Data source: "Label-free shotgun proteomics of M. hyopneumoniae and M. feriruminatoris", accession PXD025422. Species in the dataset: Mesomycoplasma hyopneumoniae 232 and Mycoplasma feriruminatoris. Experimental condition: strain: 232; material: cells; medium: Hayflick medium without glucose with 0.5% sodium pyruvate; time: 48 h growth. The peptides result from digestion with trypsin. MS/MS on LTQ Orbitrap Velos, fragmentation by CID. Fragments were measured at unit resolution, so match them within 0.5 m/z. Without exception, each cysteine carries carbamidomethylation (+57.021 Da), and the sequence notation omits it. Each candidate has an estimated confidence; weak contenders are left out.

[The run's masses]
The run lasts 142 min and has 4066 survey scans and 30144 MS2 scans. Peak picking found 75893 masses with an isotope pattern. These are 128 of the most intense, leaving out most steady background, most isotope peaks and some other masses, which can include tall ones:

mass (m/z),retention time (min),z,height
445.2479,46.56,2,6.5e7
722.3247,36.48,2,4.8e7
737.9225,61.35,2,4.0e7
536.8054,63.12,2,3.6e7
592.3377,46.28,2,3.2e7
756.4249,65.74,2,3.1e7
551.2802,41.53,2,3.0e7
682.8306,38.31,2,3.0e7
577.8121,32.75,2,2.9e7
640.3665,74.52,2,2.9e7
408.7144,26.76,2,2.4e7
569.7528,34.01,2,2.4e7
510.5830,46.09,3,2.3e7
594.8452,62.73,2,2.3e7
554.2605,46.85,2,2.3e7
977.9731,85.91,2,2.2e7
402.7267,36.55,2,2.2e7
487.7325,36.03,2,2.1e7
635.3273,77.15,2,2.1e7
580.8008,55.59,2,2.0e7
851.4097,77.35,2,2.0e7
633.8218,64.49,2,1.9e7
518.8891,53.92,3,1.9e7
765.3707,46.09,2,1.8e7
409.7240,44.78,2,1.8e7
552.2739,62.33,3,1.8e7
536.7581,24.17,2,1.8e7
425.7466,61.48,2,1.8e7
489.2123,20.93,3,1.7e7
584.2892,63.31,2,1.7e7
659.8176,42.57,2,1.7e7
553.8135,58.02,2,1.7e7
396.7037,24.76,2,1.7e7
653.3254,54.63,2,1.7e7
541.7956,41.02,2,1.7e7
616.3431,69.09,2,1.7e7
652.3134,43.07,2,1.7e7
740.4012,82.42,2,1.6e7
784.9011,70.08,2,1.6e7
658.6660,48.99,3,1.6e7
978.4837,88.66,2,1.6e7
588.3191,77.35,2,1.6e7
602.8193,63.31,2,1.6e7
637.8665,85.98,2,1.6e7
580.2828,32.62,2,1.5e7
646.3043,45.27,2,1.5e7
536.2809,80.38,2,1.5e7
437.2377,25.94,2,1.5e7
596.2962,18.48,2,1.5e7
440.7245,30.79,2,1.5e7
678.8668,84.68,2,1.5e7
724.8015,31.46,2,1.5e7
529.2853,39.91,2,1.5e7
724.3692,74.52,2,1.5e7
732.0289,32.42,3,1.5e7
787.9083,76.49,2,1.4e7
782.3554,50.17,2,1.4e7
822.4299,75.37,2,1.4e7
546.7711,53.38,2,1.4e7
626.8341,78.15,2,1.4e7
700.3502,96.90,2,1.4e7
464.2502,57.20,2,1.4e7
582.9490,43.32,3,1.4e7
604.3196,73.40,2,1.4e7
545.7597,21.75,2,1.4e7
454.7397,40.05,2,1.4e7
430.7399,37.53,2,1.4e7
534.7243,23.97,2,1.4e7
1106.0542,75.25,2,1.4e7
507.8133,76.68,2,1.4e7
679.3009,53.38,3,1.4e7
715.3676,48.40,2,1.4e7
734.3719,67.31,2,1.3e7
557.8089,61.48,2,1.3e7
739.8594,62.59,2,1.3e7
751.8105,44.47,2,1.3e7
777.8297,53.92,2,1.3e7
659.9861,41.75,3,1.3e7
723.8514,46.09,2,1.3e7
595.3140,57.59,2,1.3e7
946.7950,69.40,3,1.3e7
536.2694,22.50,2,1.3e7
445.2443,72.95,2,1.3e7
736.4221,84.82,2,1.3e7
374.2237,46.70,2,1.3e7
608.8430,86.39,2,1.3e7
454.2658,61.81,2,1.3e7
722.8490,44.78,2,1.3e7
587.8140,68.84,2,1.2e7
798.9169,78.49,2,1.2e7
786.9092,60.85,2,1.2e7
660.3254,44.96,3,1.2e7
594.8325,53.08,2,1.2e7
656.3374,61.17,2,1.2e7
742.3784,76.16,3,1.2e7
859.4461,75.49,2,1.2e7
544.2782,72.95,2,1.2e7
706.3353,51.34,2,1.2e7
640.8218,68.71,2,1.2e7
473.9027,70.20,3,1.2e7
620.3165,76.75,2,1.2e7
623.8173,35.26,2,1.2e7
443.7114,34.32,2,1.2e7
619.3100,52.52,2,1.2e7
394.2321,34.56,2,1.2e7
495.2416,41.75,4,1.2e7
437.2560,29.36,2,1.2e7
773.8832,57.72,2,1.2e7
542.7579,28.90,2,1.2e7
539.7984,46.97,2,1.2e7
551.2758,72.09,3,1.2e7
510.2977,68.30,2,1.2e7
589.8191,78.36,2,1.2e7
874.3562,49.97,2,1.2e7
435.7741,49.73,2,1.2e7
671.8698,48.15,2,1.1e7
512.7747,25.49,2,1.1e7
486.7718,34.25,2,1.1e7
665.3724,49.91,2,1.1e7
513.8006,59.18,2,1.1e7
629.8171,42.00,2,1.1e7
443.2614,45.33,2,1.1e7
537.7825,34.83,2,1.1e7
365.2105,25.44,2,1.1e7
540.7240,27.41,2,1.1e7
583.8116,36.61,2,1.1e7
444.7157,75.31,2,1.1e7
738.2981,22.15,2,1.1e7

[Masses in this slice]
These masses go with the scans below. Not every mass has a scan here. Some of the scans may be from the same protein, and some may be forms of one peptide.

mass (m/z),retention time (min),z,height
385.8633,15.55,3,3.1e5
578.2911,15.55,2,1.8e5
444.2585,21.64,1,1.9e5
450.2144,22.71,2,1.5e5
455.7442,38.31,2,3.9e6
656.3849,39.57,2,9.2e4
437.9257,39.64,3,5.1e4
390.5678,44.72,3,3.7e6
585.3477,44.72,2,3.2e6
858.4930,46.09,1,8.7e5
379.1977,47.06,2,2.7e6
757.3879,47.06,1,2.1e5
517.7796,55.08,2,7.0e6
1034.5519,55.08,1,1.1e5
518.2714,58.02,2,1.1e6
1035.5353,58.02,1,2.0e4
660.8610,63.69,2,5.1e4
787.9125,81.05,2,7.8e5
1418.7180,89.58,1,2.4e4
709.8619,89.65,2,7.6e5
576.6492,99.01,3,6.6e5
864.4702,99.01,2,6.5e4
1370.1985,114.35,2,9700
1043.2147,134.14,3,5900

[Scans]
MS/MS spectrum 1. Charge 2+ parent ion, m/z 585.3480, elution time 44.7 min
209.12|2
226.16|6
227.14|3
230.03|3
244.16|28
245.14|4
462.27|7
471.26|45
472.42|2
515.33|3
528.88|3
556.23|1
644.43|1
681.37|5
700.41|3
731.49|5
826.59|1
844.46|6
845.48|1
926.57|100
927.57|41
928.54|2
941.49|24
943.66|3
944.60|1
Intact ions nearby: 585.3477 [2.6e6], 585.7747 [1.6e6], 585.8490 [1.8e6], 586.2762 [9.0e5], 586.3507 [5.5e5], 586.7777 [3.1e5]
Ions assigned: 244.16 (y2), 515.33 (y4), 731.49 (y6), 844.46 (y7), 943.66 (y8), 528.88 (y9^2), 926.57 (b8), 226.16 (y2-H2O), 845.48 (y7 isotope), 927.57 (b8 isotope), 944.60 (y8 isotope)
Possible peptides:
1. ILVLSERDPK, very high, 99%
From: Glyceraldehyde-3-phosphate dehydrogenase (gap, Q602B4, Mesomycoplasma hyopneumoniae)

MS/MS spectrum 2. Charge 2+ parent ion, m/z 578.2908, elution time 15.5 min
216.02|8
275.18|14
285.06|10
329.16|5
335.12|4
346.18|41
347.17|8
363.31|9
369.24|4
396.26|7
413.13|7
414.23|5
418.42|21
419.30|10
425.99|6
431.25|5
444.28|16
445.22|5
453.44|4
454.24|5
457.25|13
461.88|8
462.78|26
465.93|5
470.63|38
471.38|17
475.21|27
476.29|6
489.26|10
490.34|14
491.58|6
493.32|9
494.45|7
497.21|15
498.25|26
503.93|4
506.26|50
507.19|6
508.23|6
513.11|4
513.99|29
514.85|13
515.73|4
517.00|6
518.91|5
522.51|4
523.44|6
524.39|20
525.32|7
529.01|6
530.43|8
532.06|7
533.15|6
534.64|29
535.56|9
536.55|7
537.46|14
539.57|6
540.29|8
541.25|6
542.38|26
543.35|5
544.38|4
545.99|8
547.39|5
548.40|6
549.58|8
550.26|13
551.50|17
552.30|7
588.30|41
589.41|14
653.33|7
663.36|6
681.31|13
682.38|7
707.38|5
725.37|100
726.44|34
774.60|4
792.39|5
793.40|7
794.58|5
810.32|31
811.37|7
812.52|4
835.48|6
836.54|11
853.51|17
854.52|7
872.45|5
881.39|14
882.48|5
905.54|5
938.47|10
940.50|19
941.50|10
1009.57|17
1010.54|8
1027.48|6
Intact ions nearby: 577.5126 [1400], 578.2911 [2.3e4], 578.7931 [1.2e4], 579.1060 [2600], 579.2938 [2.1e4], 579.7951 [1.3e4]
Ions assigned: 275.18 (y3), 346.18 (y4), 475.21 (y5), 588.30 (y6), 725.37 (y7), 363.31 (y7^2), 853.51 (y8), 940.50 (y9), 470.63 (y9^2), 506.26 (y10^2), 216.02 (b3), 431.25 (b5), 681.31 (b7), 810.32 (b8), 881.39 (b9), 938.47 (b10), 1009.57 (b11), 329.16 (y4-NH3), 457.25 (y5-H2O), 707.38 (y7-H2O), 835.48 (y8-H2O), 285.06 (b4-H2O), 413.13 (b5-H2O), 550.26 (b6-H2O), 663.36 (b7-H2O), 792.39 (b8-H2O), 793.40 (b8-NH3), 653.33 (a7), 476.29 (y5 isotope), 589.41 (y6 isotope), 682.38 (b7 isotope), 726.44 (y7 isotope), 811.37 (b8 isotope), 854.52 (y8 isotope), 882.48 (b9 isotope), 941.50 (y9 isotope), 1010.54 (b11 isotope)
Possible peptides:
1. SGASQHLEAGAK, very high, 99%
From: Glyceraldehyde-3-phosphate dehydrogenase (gap, Q602B4, Mesomycoplasma hyopneumoniae)

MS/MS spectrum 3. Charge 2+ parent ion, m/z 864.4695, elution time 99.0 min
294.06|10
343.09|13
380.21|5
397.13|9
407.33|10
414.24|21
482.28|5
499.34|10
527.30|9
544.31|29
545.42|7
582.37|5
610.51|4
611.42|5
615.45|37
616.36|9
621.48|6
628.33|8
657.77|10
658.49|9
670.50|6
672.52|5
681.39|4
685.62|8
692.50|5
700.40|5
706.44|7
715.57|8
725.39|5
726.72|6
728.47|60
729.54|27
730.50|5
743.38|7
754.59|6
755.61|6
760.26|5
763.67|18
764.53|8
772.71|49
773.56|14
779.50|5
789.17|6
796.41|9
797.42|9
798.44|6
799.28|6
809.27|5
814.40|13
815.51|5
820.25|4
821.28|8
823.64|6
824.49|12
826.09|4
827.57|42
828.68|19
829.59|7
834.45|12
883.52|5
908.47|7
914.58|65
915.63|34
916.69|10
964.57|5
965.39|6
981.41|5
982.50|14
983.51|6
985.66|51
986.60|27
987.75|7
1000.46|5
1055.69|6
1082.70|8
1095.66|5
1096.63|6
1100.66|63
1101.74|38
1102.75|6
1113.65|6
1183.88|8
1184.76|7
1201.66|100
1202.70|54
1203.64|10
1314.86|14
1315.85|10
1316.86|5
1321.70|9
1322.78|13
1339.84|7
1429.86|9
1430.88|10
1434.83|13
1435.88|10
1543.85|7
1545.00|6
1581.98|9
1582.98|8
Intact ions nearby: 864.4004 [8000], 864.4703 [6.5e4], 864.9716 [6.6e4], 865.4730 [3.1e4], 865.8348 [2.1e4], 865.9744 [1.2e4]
Ions assigned: 407.33 (y3), 544.31 (y4), 615.45 (y5), 728.47 (y6), 827.57 (y7), 914.58 (y8), 985.66 (y9), 1100.66 (y10), 1201.66 (y11), 1314.86 (y12), 1429.86 (y13), 715.57 (y13^2), 1543.85 (y14), 772.71 (y14^2), 414.24 (b4), 527.30 (b5), 628.33 (b6), 743.38 (b7), 814.40 (b8), 1000.46 (b10), 1113.65 (b11), 1321.70 (b13), 1434.83 (b14), 1581.98 (b15), 1082.70 (y10-H2O), 763.67 (y14-H2O^2), 397.13 (b4-NH3), 610.51 (b6-H2O), 611.42 (b6-NH3), 725.39 (b7-H2O), 796.41 (b8-H2O), 883.52 (b9-H2O), 982.50 (b10-H2O), 1095.66 (b11-H2O), 1096.63 (b11-NH3), 499.34 (a5), 545.42 (y4 isotope), 616.36 (y5 isotope), 729.54 (y6 isotope), 815.51 (b8 isotope), 828.68 (y7 isotope), 915.63 (y8 isotope), 986.60 (y9 isotope), 1101.74 (y10 isotope), 1202.70 (y11 isotope), 1315.85 (y12 isotope), 1430.88 (y13 isotope), 1435.88 (b14 isotope), 1545.00 (y14 isotope), 1582.98 (b15 isotope)
Possible peptides:
1. AINDLTDASVLAHLFK, very high, 99%
From: Glyceraldehyde-3-phosphate dehydrogenase (gap, Q602B4, Mesomycoplasma hyopneumoniae)

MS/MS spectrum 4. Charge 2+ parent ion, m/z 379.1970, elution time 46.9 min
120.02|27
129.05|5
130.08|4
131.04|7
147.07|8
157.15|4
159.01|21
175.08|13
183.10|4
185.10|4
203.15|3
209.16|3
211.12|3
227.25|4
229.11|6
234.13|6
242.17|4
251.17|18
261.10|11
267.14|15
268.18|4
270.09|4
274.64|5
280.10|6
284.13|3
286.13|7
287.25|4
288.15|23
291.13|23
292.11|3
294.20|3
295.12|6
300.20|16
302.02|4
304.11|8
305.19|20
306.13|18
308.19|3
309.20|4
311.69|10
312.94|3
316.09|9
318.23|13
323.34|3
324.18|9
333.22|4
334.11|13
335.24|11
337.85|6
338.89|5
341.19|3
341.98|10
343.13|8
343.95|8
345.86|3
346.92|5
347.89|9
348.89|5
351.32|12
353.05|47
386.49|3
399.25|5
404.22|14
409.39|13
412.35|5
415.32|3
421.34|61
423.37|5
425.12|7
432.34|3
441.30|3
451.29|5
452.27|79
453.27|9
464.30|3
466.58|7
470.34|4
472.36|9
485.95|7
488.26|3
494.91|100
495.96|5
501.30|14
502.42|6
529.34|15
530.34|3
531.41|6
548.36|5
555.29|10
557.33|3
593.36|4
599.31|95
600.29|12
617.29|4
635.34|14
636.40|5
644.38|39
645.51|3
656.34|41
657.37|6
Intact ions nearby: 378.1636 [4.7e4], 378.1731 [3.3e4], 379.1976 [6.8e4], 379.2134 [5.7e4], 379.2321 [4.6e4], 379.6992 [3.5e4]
Ions assigned: 147.07 (y1), 234.13 (y2), 305.19 (y3), 452.27 (y4), 599.31 (y5), 300.20 (y5^2), 656.34 (y6), 159.01 (b2), 306.13 (b3), 129.05 (y1-H2O), 131.04 (a2), 288.15 (b3-H2O or y3-NH3), 120.02 (imm. F), 600.29 (y5 isotope), 657.37 (y6 isotope)
Possible peptides:
1. TGFFASK, very high, 99%
From: Glyceraldehyde-3-phosphate dehydrogenase (gap, Q602B4, Mesomycoplasma hyopneumoniae)

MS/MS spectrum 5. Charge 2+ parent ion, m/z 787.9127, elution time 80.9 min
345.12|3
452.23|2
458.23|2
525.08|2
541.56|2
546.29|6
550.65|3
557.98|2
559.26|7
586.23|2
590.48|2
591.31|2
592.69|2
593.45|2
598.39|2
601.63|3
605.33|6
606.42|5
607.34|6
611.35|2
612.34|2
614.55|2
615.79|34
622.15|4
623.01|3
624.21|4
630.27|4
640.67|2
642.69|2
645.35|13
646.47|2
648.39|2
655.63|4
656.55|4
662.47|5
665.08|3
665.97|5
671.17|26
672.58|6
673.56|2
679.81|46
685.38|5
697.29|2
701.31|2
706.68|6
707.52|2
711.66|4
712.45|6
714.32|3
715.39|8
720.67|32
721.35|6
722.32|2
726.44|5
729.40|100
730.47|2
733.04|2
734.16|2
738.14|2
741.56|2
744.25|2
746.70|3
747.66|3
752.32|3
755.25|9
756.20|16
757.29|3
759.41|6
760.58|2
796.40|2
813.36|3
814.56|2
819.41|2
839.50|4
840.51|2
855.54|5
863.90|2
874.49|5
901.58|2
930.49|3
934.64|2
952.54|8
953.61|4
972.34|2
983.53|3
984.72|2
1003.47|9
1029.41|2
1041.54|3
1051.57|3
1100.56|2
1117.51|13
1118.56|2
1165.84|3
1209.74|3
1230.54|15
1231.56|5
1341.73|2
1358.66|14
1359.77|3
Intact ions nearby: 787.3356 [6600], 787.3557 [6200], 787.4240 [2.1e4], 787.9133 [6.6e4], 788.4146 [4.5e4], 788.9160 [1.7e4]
Ions assigned: 345.12 (y3), 701.31 (y6), 930.49 (y8), 546.29 (b4), 645.35 (b5), 759.41 (b6), 874.49 (b7), 1003.47 (b8), 1117.51 (b9), 1230.54 (b10), 615.79 (b10^2), 1358.66 (b11), 679.81 (b11^2), 729.40 (b12^2), 1100.56 (b9-NH3), 646.47 (b5 isotope), 760.58 (b6 isotope), 1118.56 (b9 isotope), 1231.56 (b10 isotope), 1359.77 (b11 isotope)
Possible peptides:
1. RLFEVNDENLQVV, very high, 99%
From: Glyceraldehyde-3-phosphate dehydrogenase (gap, Q602B4, Mesomycoplasma hyopneumoniae)

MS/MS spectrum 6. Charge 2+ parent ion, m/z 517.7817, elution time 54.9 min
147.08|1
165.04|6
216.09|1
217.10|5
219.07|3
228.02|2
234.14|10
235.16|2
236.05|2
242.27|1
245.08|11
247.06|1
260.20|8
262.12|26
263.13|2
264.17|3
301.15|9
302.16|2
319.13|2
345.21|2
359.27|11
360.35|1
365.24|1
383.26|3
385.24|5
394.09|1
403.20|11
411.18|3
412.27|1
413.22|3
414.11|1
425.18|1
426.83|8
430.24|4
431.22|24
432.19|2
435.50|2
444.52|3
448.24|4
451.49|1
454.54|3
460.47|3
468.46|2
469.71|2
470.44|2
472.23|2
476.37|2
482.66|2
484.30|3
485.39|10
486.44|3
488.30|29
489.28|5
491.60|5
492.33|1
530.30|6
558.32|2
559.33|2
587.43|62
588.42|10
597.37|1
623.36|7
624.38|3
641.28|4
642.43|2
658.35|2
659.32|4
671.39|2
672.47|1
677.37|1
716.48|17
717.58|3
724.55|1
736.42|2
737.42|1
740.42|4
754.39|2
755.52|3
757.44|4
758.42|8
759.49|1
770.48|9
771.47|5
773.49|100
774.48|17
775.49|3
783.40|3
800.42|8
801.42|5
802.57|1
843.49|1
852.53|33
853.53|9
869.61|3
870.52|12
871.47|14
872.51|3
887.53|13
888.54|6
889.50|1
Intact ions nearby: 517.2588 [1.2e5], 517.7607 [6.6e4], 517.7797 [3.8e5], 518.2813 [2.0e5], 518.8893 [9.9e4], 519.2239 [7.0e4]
Ions assigned: 260.20 (y2), 359.27 (y3), 488.30 (y4), 587.43 (y5), 716.48 (y6), 773.49 (y7), 887.53 (y8), 262.12 (b2), 319.13 (b3), 448.24 (b4), 755.52 (y7-H2O), 245.08 (b2-NH3), 301.15 (b3-H2O), 430.24 (b4-H2O), 431.22 (b4-NH3), 530.30 (b5-NH3), 659.32 (b6-NH3), 757.44 (b7-H2O), 758.42 (b7-NH3), 871.47 (b8-NH3), 234.14 (a2), 870.52 (y8-NH3 or b8-H2O), 360.35 (y3 isotope), 432.19 (b4-NH3 isotope), 489.28 (y4 isotope), 588.42 (y5 isotope), 717.58 (y6 isotope), 759.49 (b7-NH3 isotope), 774.48 (y7 isotope), 872.51 (b8-NH3 isotope)
Possible peptides:
1. FNGEVEVLK, very high, 99%
From: Glyceraldehyde-3-phosphate dehydrogenase (gap, Q602B4, Mesomycoplasma hyopneumoniae)

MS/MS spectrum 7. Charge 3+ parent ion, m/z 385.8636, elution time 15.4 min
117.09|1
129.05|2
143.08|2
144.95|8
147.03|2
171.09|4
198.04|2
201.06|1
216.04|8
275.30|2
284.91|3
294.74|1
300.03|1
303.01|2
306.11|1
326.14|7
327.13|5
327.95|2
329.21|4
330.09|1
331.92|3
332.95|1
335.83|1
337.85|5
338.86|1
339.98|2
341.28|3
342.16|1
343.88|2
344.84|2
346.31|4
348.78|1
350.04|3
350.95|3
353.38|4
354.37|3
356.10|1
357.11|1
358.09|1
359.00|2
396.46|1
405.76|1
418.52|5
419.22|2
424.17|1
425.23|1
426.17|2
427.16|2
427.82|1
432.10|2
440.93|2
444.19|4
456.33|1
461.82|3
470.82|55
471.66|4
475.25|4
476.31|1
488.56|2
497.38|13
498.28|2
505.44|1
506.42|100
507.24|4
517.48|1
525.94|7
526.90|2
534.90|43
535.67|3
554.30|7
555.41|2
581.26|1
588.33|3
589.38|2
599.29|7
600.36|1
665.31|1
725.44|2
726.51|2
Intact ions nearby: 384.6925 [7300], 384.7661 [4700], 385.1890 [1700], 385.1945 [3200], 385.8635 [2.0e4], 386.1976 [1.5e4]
The same neutral mass as scan 2, at another charge and at about the same time. The peaks in common include scan 2's b3, y3, y4, y5, y6, y9^2 and y10^2.
Ions assigned: 275.30 (y3), 346.31 (y4), 475.25 (y5), 588.33 (y6), 427.16 (y8^2), 470.82 (y9^2), 506.42 (y10^2), 534.90 (y11^2), 144.95 (b2), 216.04 (b3), 341.28 (b7^2), 329.21 (y4-NH3), 497.38 (y10-H2O^2), 476.31 (y5 isotope)
Possible peptides:
1. SGASQHLEAGAK, very high, 99%
From: Glyceraldehyde-3-phosphate dehydrogenase (gap, Q602B4, Mesomycoplasma hyopneumoniae)

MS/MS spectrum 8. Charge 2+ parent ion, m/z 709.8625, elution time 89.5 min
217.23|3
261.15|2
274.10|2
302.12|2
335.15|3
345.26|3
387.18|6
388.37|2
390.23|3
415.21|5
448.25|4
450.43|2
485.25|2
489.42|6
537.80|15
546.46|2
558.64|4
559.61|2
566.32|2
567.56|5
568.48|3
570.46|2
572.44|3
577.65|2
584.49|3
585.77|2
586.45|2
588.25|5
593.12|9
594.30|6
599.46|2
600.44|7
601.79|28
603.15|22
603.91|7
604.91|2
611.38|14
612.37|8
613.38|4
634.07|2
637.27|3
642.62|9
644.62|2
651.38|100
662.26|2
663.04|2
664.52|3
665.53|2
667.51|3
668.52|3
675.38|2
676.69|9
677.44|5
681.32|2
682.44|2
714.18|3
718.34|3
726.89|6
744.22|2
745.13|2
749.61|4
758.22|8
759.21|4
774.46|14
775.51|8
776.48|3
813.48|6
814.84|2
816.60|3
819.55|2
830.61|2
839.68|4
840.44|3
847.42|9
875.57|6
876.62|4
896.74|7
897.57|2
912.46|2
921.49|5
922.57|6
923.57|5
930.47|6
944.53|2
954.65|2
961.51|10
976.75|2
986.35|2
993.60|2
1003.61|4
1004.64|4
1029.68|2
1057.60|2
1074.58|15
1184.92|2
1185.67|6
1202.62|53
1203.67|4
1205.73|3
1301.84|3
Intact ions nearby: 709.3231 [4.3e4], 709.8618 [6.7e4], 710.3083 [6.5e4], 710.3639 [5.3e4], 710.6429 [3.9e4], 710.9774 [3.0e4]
Compared with scan 5, this peptide measures about 156.10 Da lighter. Recurring here: scan 5's y3 and y8. Moved by the same mass: scan 5's b4 to 390.23 (b3 here), b5 to 489.42 (b4 here), b7 to 718.34 (b6 here), b8 to 847.42 (b7 here), b9 to 961.51 (b8 here).
Ions assigned: 217.23 (y2), 345.26 (y3), 572.44 (y5), 930.47 (y8), 261.15 (b2), 390.23 (b3), 489.42 (b4), 718.34 (b6), 847.42 (b7), 961.51 (b8), 1074.58 (b9), 1202.62 (b10), 912.46 (y8-H2O), 944.53 (b8-NH3), 1057.60 (b9-NH3), 1185.67 (b10-NH3), 1203.67 (b10 isotope)
Possible peptides:
1. LFEVNDENLQVV, very high, 99%
From: Glyceraldehyde-3-phosphate dehydrogenase (gap, Q602B4, Mesomycoplasma hyopneumoniae)

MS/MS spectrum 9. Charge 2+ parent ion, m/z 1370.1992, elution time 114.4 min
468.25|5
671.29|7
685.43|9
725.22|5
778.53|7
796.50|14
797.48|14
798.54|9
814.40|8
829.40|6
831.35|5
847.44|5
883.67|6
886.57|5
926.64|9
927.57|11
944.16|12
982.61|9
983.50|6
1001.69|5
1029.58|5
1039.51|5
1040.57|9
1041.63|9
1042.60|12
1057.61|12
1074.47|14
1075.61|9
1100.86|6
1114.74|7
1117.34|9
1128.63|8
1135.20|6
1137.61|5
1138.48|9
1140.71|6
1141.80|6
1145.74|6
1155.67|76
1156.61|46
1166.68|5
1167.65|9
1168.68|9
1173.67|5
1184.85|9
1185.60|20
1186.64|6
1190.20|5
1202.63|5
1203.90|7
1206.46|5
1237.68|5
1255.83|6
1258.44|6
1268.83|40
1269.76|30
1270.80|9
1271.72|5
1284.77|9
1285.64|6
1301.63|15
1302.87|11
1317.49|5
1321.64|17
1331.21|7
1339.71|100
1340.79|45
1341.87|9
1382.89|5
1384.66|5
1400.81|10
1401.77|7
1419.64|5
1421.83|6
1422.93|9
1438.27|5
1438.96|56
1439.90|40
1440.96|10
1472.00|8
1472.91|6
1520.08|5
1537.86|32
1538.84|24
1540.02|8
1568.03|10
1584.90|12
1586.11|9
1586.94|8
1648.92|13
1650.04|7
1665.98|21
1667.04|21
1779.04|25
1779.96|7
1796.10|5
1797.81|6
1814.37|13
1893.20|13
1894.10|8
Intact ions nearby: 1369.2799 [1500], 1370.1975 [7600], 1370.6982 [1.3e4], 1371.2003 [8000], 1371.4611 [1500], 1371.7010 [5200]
Against scan 8, this peptide measures about 1320.67 Da heavier. Recurring here: scan 8's b7, b9 and b10. Moved by the same mass: scan 8's y2 to 1537.86 (y15 here), y3 to 1665.98 (y16 here), y5 to 1893.20 (y18 here).
Ions assigned: 926.64 (y9), 1041.63 (y10), 1155.67 (y11), 1268.83 (y12), 1339.71 (y13), 1438.96 (y14), 1537.86 (y15), 1665.98 (y16), 1779.04 (y17), 1893.20 (y18), 847.44 (b7), 1074.47 (b9), 1202.63 (b10), 1301.63 (b11), 1400.81 (b12), 1472.00 (b13), 1584.90 (b14), 1137.61 (y11-H2O), 1421.83 (y14-NH3), 1648.92 (y16-NH3), 1117.34 (y21-H2O^2), 829.40 (b7-H2O), 1057.61 (b9-NH3), 1185.60 (b10-NH3), 1284.77 (b11-NH3), 1382.89 (b12-H2O), 1796.10 (b16-H2O), 1075.61 (b9 isotope), 1156.61 (y11 isotope), 1186.64 (b10-NH3 isotope), 1269.76 (y12 isotope), 1285.64 (b11-NH3 isotope), 1340.79 (y13 isotope), 1401.77 (b12 isotope), 1439.90 (y14 isotope), 1472.91 (b13 isotope), 1538.84 (y15 isotope), 1650.04 (y16-NH3 isotope), 1667.04 (y16 isotope), 1779.96 (y17 isotope), 1894.10 (y18 isotope)
Possible peptides:
1. LFEVNDENLQVVAINDLTDASVLAH, high, 90%
From: Glyceraldehyde-3-phosphate dehydrogenase (gap, Q602B4, Mesomycoplasma hyopneumoniae)

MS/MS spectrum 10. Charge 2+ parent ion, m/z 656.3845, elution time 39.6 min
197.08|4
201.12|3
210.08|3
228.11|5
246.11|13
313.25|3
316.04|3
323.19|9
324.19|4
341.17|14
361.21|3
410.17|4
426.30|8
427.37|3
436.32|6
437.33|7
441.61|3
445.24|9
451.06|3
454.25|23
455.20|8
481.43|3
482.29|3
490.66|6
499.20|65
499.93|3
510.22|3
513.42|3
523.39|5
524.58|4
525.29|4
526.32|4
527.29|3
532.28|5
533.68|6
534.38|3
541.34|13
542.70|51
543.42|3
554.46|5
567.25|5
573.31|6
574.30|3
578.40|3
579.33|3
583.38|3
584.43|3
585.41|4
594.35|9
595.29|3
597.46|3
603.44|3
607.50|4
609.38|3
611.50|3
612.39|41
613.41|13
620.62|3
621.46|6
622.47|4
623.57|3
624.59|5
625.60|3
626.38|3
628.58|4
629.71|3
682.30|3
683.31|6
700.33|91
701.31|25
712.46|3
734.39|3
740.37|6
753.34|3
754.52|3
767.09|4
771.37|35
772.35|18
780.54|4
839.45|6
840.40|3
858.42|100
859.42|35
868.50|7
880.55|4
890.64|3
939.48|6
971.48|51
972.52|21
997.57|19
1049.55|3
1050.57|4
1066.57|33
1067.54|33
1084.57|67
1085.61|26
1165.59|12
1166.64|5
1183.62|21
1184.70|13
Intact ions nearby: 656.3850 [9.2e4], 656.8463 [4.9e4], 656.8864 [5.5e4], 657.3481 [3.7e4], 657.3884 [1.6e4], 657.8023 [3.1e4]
Ions assigned: 246.11 (y2), 361.21 (y3), 532.28 (y5), 700.33 (y7), 771.37 (y8), 858.42 (y9), 971.48 (y10), 1084.57 (y11), 542.70 (y11^2), 1183.62 (y12), 341.17 (b3), 454.25 (b4), 541.34 (b5), 612.39 (b6), 780.54 (b8), 1066.57 (b11), 1165.59 (b12), 682.30 (y7-H2O), 683.31 (y7-NH3), 753.34 (y8-H2O), 1067.54 (y11-NH3), 210.08 (b2-H2O), 323.19 (b3-H2O), 436.32 (b4-H2O), 437.33 (b4-NH3), 523.39 (b5-H2O), 594.35 (b6-H2O), 1049.55 (b11-NH3), 313.25 (a3), 426.30 (a4), 513.42 (a5), 584.43 (a6), 455.20 (b4 isotope), 613.41 (b6 isotope), 701.31 (y7 isotope), 772.35 (y8 isotope), 859.42 (y9 isotope), 972.52 (y10 isotope), 1085.61 (y11 isotope), 1184.70 (y12 isotope)
Possible peptides:
1. KVIISAPAGNDVK, very high, 99%
From: Glyceraldehyde-3-phosphate dehydrogenase (gap, Q602B4, Mesomycoplasma hyopneumoniae)

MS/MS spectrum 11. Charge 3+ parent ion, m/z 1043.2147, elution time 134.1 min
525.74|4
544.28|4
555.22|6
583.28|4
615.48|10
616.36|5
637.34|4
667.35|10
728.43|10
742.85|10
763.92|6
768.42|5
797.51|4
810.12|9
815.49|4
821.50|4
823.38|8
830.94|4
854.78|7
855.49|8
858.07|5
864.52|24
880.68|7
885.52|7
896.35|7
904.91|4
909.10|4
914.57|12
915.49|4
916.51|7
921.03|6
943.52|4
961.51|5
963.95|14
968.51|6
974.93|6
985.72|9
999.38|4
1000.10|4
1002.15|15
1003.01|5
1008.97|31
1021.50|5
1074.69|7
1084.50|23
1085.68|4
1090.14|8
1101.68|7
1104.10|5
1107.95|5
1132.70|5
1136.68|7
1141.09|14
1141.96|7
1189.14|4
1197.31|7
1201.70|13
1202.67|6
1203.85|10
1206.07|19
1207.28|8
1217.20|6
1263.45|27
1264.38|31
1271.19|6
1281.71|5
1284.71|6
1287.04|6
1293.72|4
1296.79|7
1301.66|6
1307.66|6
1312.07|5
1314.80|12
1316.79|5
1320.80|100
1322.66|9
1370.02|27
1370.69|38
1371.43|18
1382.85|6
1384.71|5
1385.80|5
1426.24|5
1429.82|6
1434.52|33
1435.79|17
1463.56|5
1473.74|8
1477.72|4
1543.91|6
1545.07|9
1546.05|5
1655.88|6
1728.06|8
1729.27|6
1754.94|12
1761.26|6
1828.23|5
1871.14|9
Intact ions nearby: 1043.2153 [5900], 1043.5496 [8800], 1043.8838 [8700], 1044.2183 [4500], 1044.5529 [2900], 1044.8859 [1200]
Against scan 9, this peptide measures about 388.24 Da heavier. Shared peaks include that scan's b11. Moved by the same mass: scan 9's y9 to 1314.80 (y12 here), y10 to 1429.82 (y13 here), y11 to 1543.91 (y14 here), y13 to 1728.06 (y16 here).
Ions assigned: 544.28 (y4), 615.48 (y5), 728.43 (y6), 914.57 (y8), 985.72 (y9), 1201.70 (y11), 1314.80 (y12), 1429.82 (y13), 1543.91 (y14), 1728.06 (y16), 864.52 (y16^2), 1084.50 (y20^2), 1141.09 (y21^2), 1206.07 (y22^2), 1263.45 (y23^2), 1370.02 (y25^2), 1434.52 (y26^2), 961.51 (b8), 1301.66 (b11), 1296.79 (y12-H2O), 943.52 (b8-H2O), 963.95 (b17^2 or y18^2), 616.36 (y5 isotope), 915.49 (y8 isotope)
Possible peptides:
1. LFEVNDENLQVVAINDLTDASVLAHLFK, very high, 99%
From: Glyceraldehyde-3-phosphate dehydrogenase (gap, Q602B4, Mesomycoplasma hyopneumoniae)

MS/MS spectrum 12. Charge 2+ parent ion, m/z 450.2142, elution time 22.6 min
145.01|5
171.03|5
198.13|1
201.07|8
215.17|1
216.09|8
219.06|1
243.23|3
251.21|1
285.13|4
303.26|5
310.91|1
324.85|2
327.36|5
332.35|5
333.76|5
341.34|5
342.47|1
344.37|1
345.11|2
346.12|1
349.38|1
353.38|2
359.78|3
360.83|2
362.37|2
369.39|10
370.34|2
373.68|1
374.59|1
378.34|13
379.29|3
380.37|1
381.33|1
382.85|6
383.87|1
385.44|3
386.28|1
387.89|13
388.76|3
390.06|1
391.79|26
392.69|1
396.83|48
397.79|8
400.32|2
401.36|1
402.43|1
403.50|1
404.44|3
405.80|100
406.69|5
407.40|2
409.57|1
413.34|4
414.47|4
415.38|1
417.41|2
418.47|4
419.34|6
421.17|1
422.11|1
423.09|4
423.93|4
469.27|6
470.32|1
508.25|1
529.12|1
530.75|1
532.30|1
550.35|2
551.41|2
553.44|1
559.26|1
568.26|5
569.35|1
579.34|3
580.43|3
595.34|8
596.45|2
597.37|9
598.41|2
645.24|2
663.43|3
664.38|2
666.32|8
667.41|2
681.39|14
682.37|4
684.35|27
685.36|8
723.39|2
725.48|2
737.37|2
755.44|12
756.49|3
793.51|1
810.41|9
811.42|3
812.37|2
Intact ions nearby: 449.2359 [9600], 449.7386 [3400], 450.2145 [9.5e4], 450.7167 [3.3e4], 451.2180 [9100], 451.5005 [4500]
Relative to scan 2, this peptide measures about 256.15 Da lighter. Recurring here: that scan's b3, b7 and b8. Shifted by that mass, divided by the ion's charge: scan 2's y7 to 469.27 (y4 here), y8 to 597.37 (y5 here), y9 to 684.35 (y6 here), y10^2 to 378.34 (y7^2 here).
Ions assigned: 469.27 (y4), 597.37 (y5), 684.35 (y6), 755.44 (y7), 378.34 (y7^2), 145.01 (b2), 216.09 (b3), 303.26 (b4), 568.26 (b6), 681.39 (b7), 810.41 (b8), 405.80 (b8^2), 201.07 (y2-H2O), 579.34 (y5-H2O), 666.32 (y6-H2O), 737.37 (y7-H2O), 369.39 (y7-H2O^2), 285.13 (b4-H2O), 663.43 (b7-H2O), 396.83 (b8-H2O^2), 470.32 (y4 isotope), 569.35 (b6 isotope), 598.41 (y5 isotope), 682.37 (b7 isotope), 685.36 (y6 isotope), 756.49 (y7 isotope), 811.42 (b8 isotope)
Possible peptides:
1. SGASQHLEA, very high, 99%
From: Glyceraldehyde-3-phosphate dehydrogenase (gap, Q602B4, Mesomycoplasma hyopneumoniae)

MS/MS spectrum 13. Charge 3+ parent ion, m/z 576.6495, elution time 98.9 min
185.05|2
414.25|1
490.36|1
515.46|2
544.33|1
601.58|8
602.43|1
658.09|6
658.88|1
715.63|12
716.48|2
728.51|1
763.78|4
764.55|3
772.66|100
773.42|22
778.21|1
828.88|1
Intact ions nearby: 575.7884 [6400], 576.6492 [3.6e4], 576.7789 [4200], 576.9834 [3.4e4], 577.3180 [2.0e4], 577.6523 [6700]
Ions assigned: 601.58 (y11^2), 658.09 (y12^2), 715.63 (y13^2), 772.66 (y14^2)
Possible peptides:
1. AINDLTDASVLAHLFK, high, 90%
From: Glyceraldehyde-3-phosphate dehydrogenase (gap, Q602B4, Mesomycoplasma hyopneumoniae)

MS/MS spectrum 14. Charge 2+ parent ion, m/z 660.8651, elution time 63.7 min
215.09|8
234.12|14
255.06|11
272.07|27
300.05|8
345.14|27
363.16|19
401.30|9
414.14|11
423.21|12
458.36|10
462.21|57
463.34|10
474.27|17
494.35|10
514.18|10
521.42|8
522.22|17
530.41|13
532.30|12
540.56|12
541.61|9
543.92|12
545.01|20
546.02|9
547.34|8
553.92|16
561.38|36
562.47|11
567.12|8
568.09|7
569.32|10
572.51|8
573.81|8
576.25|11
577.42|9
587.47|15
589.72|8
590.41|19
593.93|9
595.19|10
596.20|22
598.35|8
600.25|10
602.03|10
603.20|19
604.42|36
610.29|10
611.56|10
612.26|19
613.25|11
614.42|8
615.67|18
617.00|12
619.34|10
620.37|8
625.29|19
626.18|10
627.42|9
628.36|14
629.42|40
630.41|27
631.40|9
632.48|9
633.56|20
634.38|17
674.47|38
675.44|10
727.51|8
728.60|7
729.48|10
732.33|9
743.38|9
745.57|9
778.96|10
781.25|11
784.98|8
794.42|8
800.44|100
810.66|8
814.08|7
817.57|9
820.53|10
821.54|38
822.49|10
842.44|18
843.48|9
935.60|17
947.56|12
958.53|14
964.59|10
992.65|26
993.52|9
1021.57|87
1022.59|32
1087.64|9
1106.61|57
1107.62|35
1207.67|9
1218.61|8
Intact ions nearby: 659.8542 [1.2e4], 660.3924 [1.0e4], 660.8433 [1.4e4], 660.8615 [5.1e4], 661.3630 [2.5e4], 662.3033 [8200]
Ions assigned: 234.12 (y2), 363.16 (y3), 462.21 (y4), 561.38 (y5), 674.47 (y6), 821.54 (y7), 935.60 (y8), 992.65 (y9), 1106.61 (y10), 553.92 (y10^2), 1207.67 (y11), 604.42 (y11^2), 215.09 (b2), 958.53 (b9), 1087.64 (b10), 629.42 (b6-H2O), 743.38 (b7-NH3), 463.34 (y4 isotope), 562.47 (y5 isotope), 675.44 (y6 isotope), 822.49 (y7 isotope), 993.52 (y9 isotope), 1107.62 (y10 isotope)
Possible peptides:
1. ITNGNFLVVESK, high, 90%
From: Uncharacterized protein (mhp517, Q600D8, Mesomycoplasma hyopneumoniae)

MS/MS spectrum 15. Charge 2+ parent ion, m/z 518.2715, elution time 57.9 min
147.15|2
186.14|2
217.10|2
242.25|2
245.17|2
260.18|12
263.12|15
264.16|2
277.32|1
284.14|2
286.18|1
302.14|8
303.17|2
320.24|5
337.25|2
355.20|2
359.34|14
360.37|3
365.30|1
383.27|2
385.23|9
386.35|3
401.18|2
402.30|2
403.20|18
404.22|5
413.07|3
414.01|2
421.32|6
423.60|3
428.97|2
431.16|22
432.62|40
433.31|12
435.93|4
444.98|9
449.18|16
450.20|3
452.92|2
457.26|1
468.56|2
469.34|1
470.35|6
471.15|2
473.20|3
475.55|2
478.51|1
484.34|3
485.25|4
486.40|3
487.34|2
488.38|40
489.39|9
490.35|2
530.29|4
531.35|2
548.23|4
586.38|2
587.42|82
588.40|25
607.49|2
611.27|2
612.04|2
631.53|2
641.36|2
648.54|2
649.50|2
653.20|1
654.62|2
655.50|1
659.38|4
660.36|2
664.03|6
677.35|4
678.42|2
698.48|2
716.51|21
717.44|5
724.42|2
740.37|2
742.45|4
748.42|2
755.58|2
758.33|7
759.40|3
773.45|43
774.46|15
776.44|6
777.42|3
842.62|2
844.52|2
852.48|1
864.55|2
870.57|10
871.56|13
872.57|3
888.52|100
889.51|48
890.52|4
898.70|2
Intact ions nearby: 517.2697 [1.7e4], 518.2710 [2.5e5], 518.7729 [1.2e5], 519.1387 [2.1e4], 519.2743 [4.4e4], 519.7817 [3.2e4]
Relative to scan 6, the neutral mass is about 0.98 Da heavier. Recurring here: scan 6's y2, y3, y4, y5, y6 and y7.
Ions assigned: 260.18 (y2), 359.34 (y3), 488.38 (y4), 587.42 (y5), 716.51 (y6), 773.45 (y7), 888.52 (y8), 444.98 (y8^2), 263.12 (b2), 320.24 (b3), 449.18 (b4), 548.23 (b5), 677.35 (b6), 776.44 (b7), 470.35 (y4-H2O), 698.48 (y6-H2O), 870.57 (y8-H2O), 302.14 (b3-H2O), 431.16 (b4-H2O), 530.29 (b5-H2O), 659.38 (b6-H2O), 758.33 (b7-H2O), 871.56 (b8-H2O or y8-NH3), 360.37 (y3 isotope), 450.20 (b4 isotope), 471.15 (y4-H2O isotope), 489.39 (y4 isotope), 588.40 (y5 isotope), 678.42 (b6 isotope), 717.44 (y6 isotope), 774.46 (y7 isotope), 777.42 (b7 isotope)
Possible peptides:
1. FN(deam)GEVEVLK, very high, 99%
From: Glyceraldehyde-3-phosphate dehydrogenase (gap, Q602B4, Mesomycoplasma hyopneumoniae)

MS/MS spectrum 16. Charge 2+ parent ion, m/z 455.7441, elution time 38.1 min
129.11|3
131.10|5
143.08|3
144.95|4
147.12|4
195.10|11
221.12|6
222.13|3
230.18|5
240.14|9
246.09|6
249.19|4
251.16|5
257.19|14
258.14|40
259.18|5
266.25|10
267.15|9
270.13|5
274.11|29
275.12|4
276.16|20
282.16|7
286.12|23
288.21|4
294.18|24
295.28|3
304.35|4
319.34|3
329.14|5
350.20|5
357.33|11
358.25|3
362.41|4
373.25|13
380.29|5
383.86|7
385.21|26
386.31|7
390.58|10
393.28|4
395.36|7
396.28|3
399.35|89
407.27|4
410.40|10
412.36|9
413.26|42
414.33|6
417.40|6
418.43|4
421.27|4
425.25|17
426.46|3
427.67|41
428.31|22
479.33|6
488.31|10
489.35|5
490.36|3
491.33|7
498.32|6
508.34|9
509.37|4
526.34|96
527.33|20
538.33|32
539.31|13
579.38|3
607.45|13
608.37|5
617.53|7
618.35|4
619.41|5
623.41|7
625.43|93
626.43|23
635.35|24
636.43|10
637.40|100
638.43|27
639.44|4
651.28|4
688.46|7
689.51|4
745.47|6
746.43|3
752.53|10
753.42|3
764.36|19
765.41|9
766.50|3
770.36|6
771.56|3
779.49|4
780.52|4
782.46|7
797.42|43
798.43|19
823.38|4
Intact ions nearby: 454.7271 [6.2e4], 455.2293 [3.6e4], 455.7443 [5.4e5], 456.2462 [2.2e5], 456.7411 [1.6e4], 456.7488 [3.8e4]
Ions assigned: no ion series assigned
Possible peptides: no reliable match

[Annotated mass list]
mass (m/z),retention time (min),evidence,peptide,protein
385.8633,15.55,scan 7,SGASQHLEAGAK,gap
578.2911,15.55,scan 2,SGASQHLEAGAK,gap
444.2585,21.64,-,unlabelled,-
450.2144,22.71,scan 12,SGASQHLEA,gap
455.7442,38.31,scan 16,unlabelled,-
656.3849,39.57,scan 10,KVIISAPAGNDVK,gap
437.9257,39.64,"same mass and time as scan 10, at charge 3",KVIISAPAGNDVK,gap
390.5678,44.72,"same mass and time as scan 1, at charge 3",ILVLSERDPK,gap
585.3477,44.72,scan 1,ILVLSERDPK,gap
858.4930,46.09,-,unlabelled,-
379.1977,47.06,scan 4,TGFFASK,gap
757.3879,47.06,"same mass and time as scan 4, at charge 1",TGFFASK,gap
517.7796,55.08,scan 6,FNGEVEVLK,gap
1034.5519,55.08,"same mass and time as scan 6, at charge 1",FNGEVEVLK,gap
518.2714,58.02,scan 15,FN(deam)GEVEVLK,gap
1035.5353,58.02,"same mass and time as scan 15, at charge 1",FN(deam)GEVEVLK,gap
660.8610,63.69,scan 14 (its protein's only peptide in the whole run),ITNGNFLVVESK,mhp517 (rests on one peptide)
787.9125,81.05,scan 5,RLFEVNDENLQVV,gap
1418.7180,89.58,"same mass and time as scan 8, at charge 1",LFEVNDENLQVV,gap
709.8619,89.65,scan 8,LFEVNDENLQVV,gap
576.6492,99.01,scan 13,AINDLTDASVLAHLFK,gap
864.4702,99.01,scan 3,AINDLTDASVLAHLFK,gap
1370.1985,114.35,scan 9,LFEVNDENLQVVAINDLTDASVLAH,gap
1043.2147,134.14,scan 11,LFEVNDENLQVVAINDLTDASVLAHLFK,gap

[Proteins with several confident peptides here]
- Scans 1, 2, 3, 4, 5, 6, 7, 8, 9, 10, 11, 12, 13 and 15: 11 peptides of Glyceraldehyde-3-phosphate dehydrogenase (gap, Q602B4, Mesomycoplasma hyopneumoniae). These scans cover residues 19-47, 55-63, 77-86 and 102-133 of its 336 residues.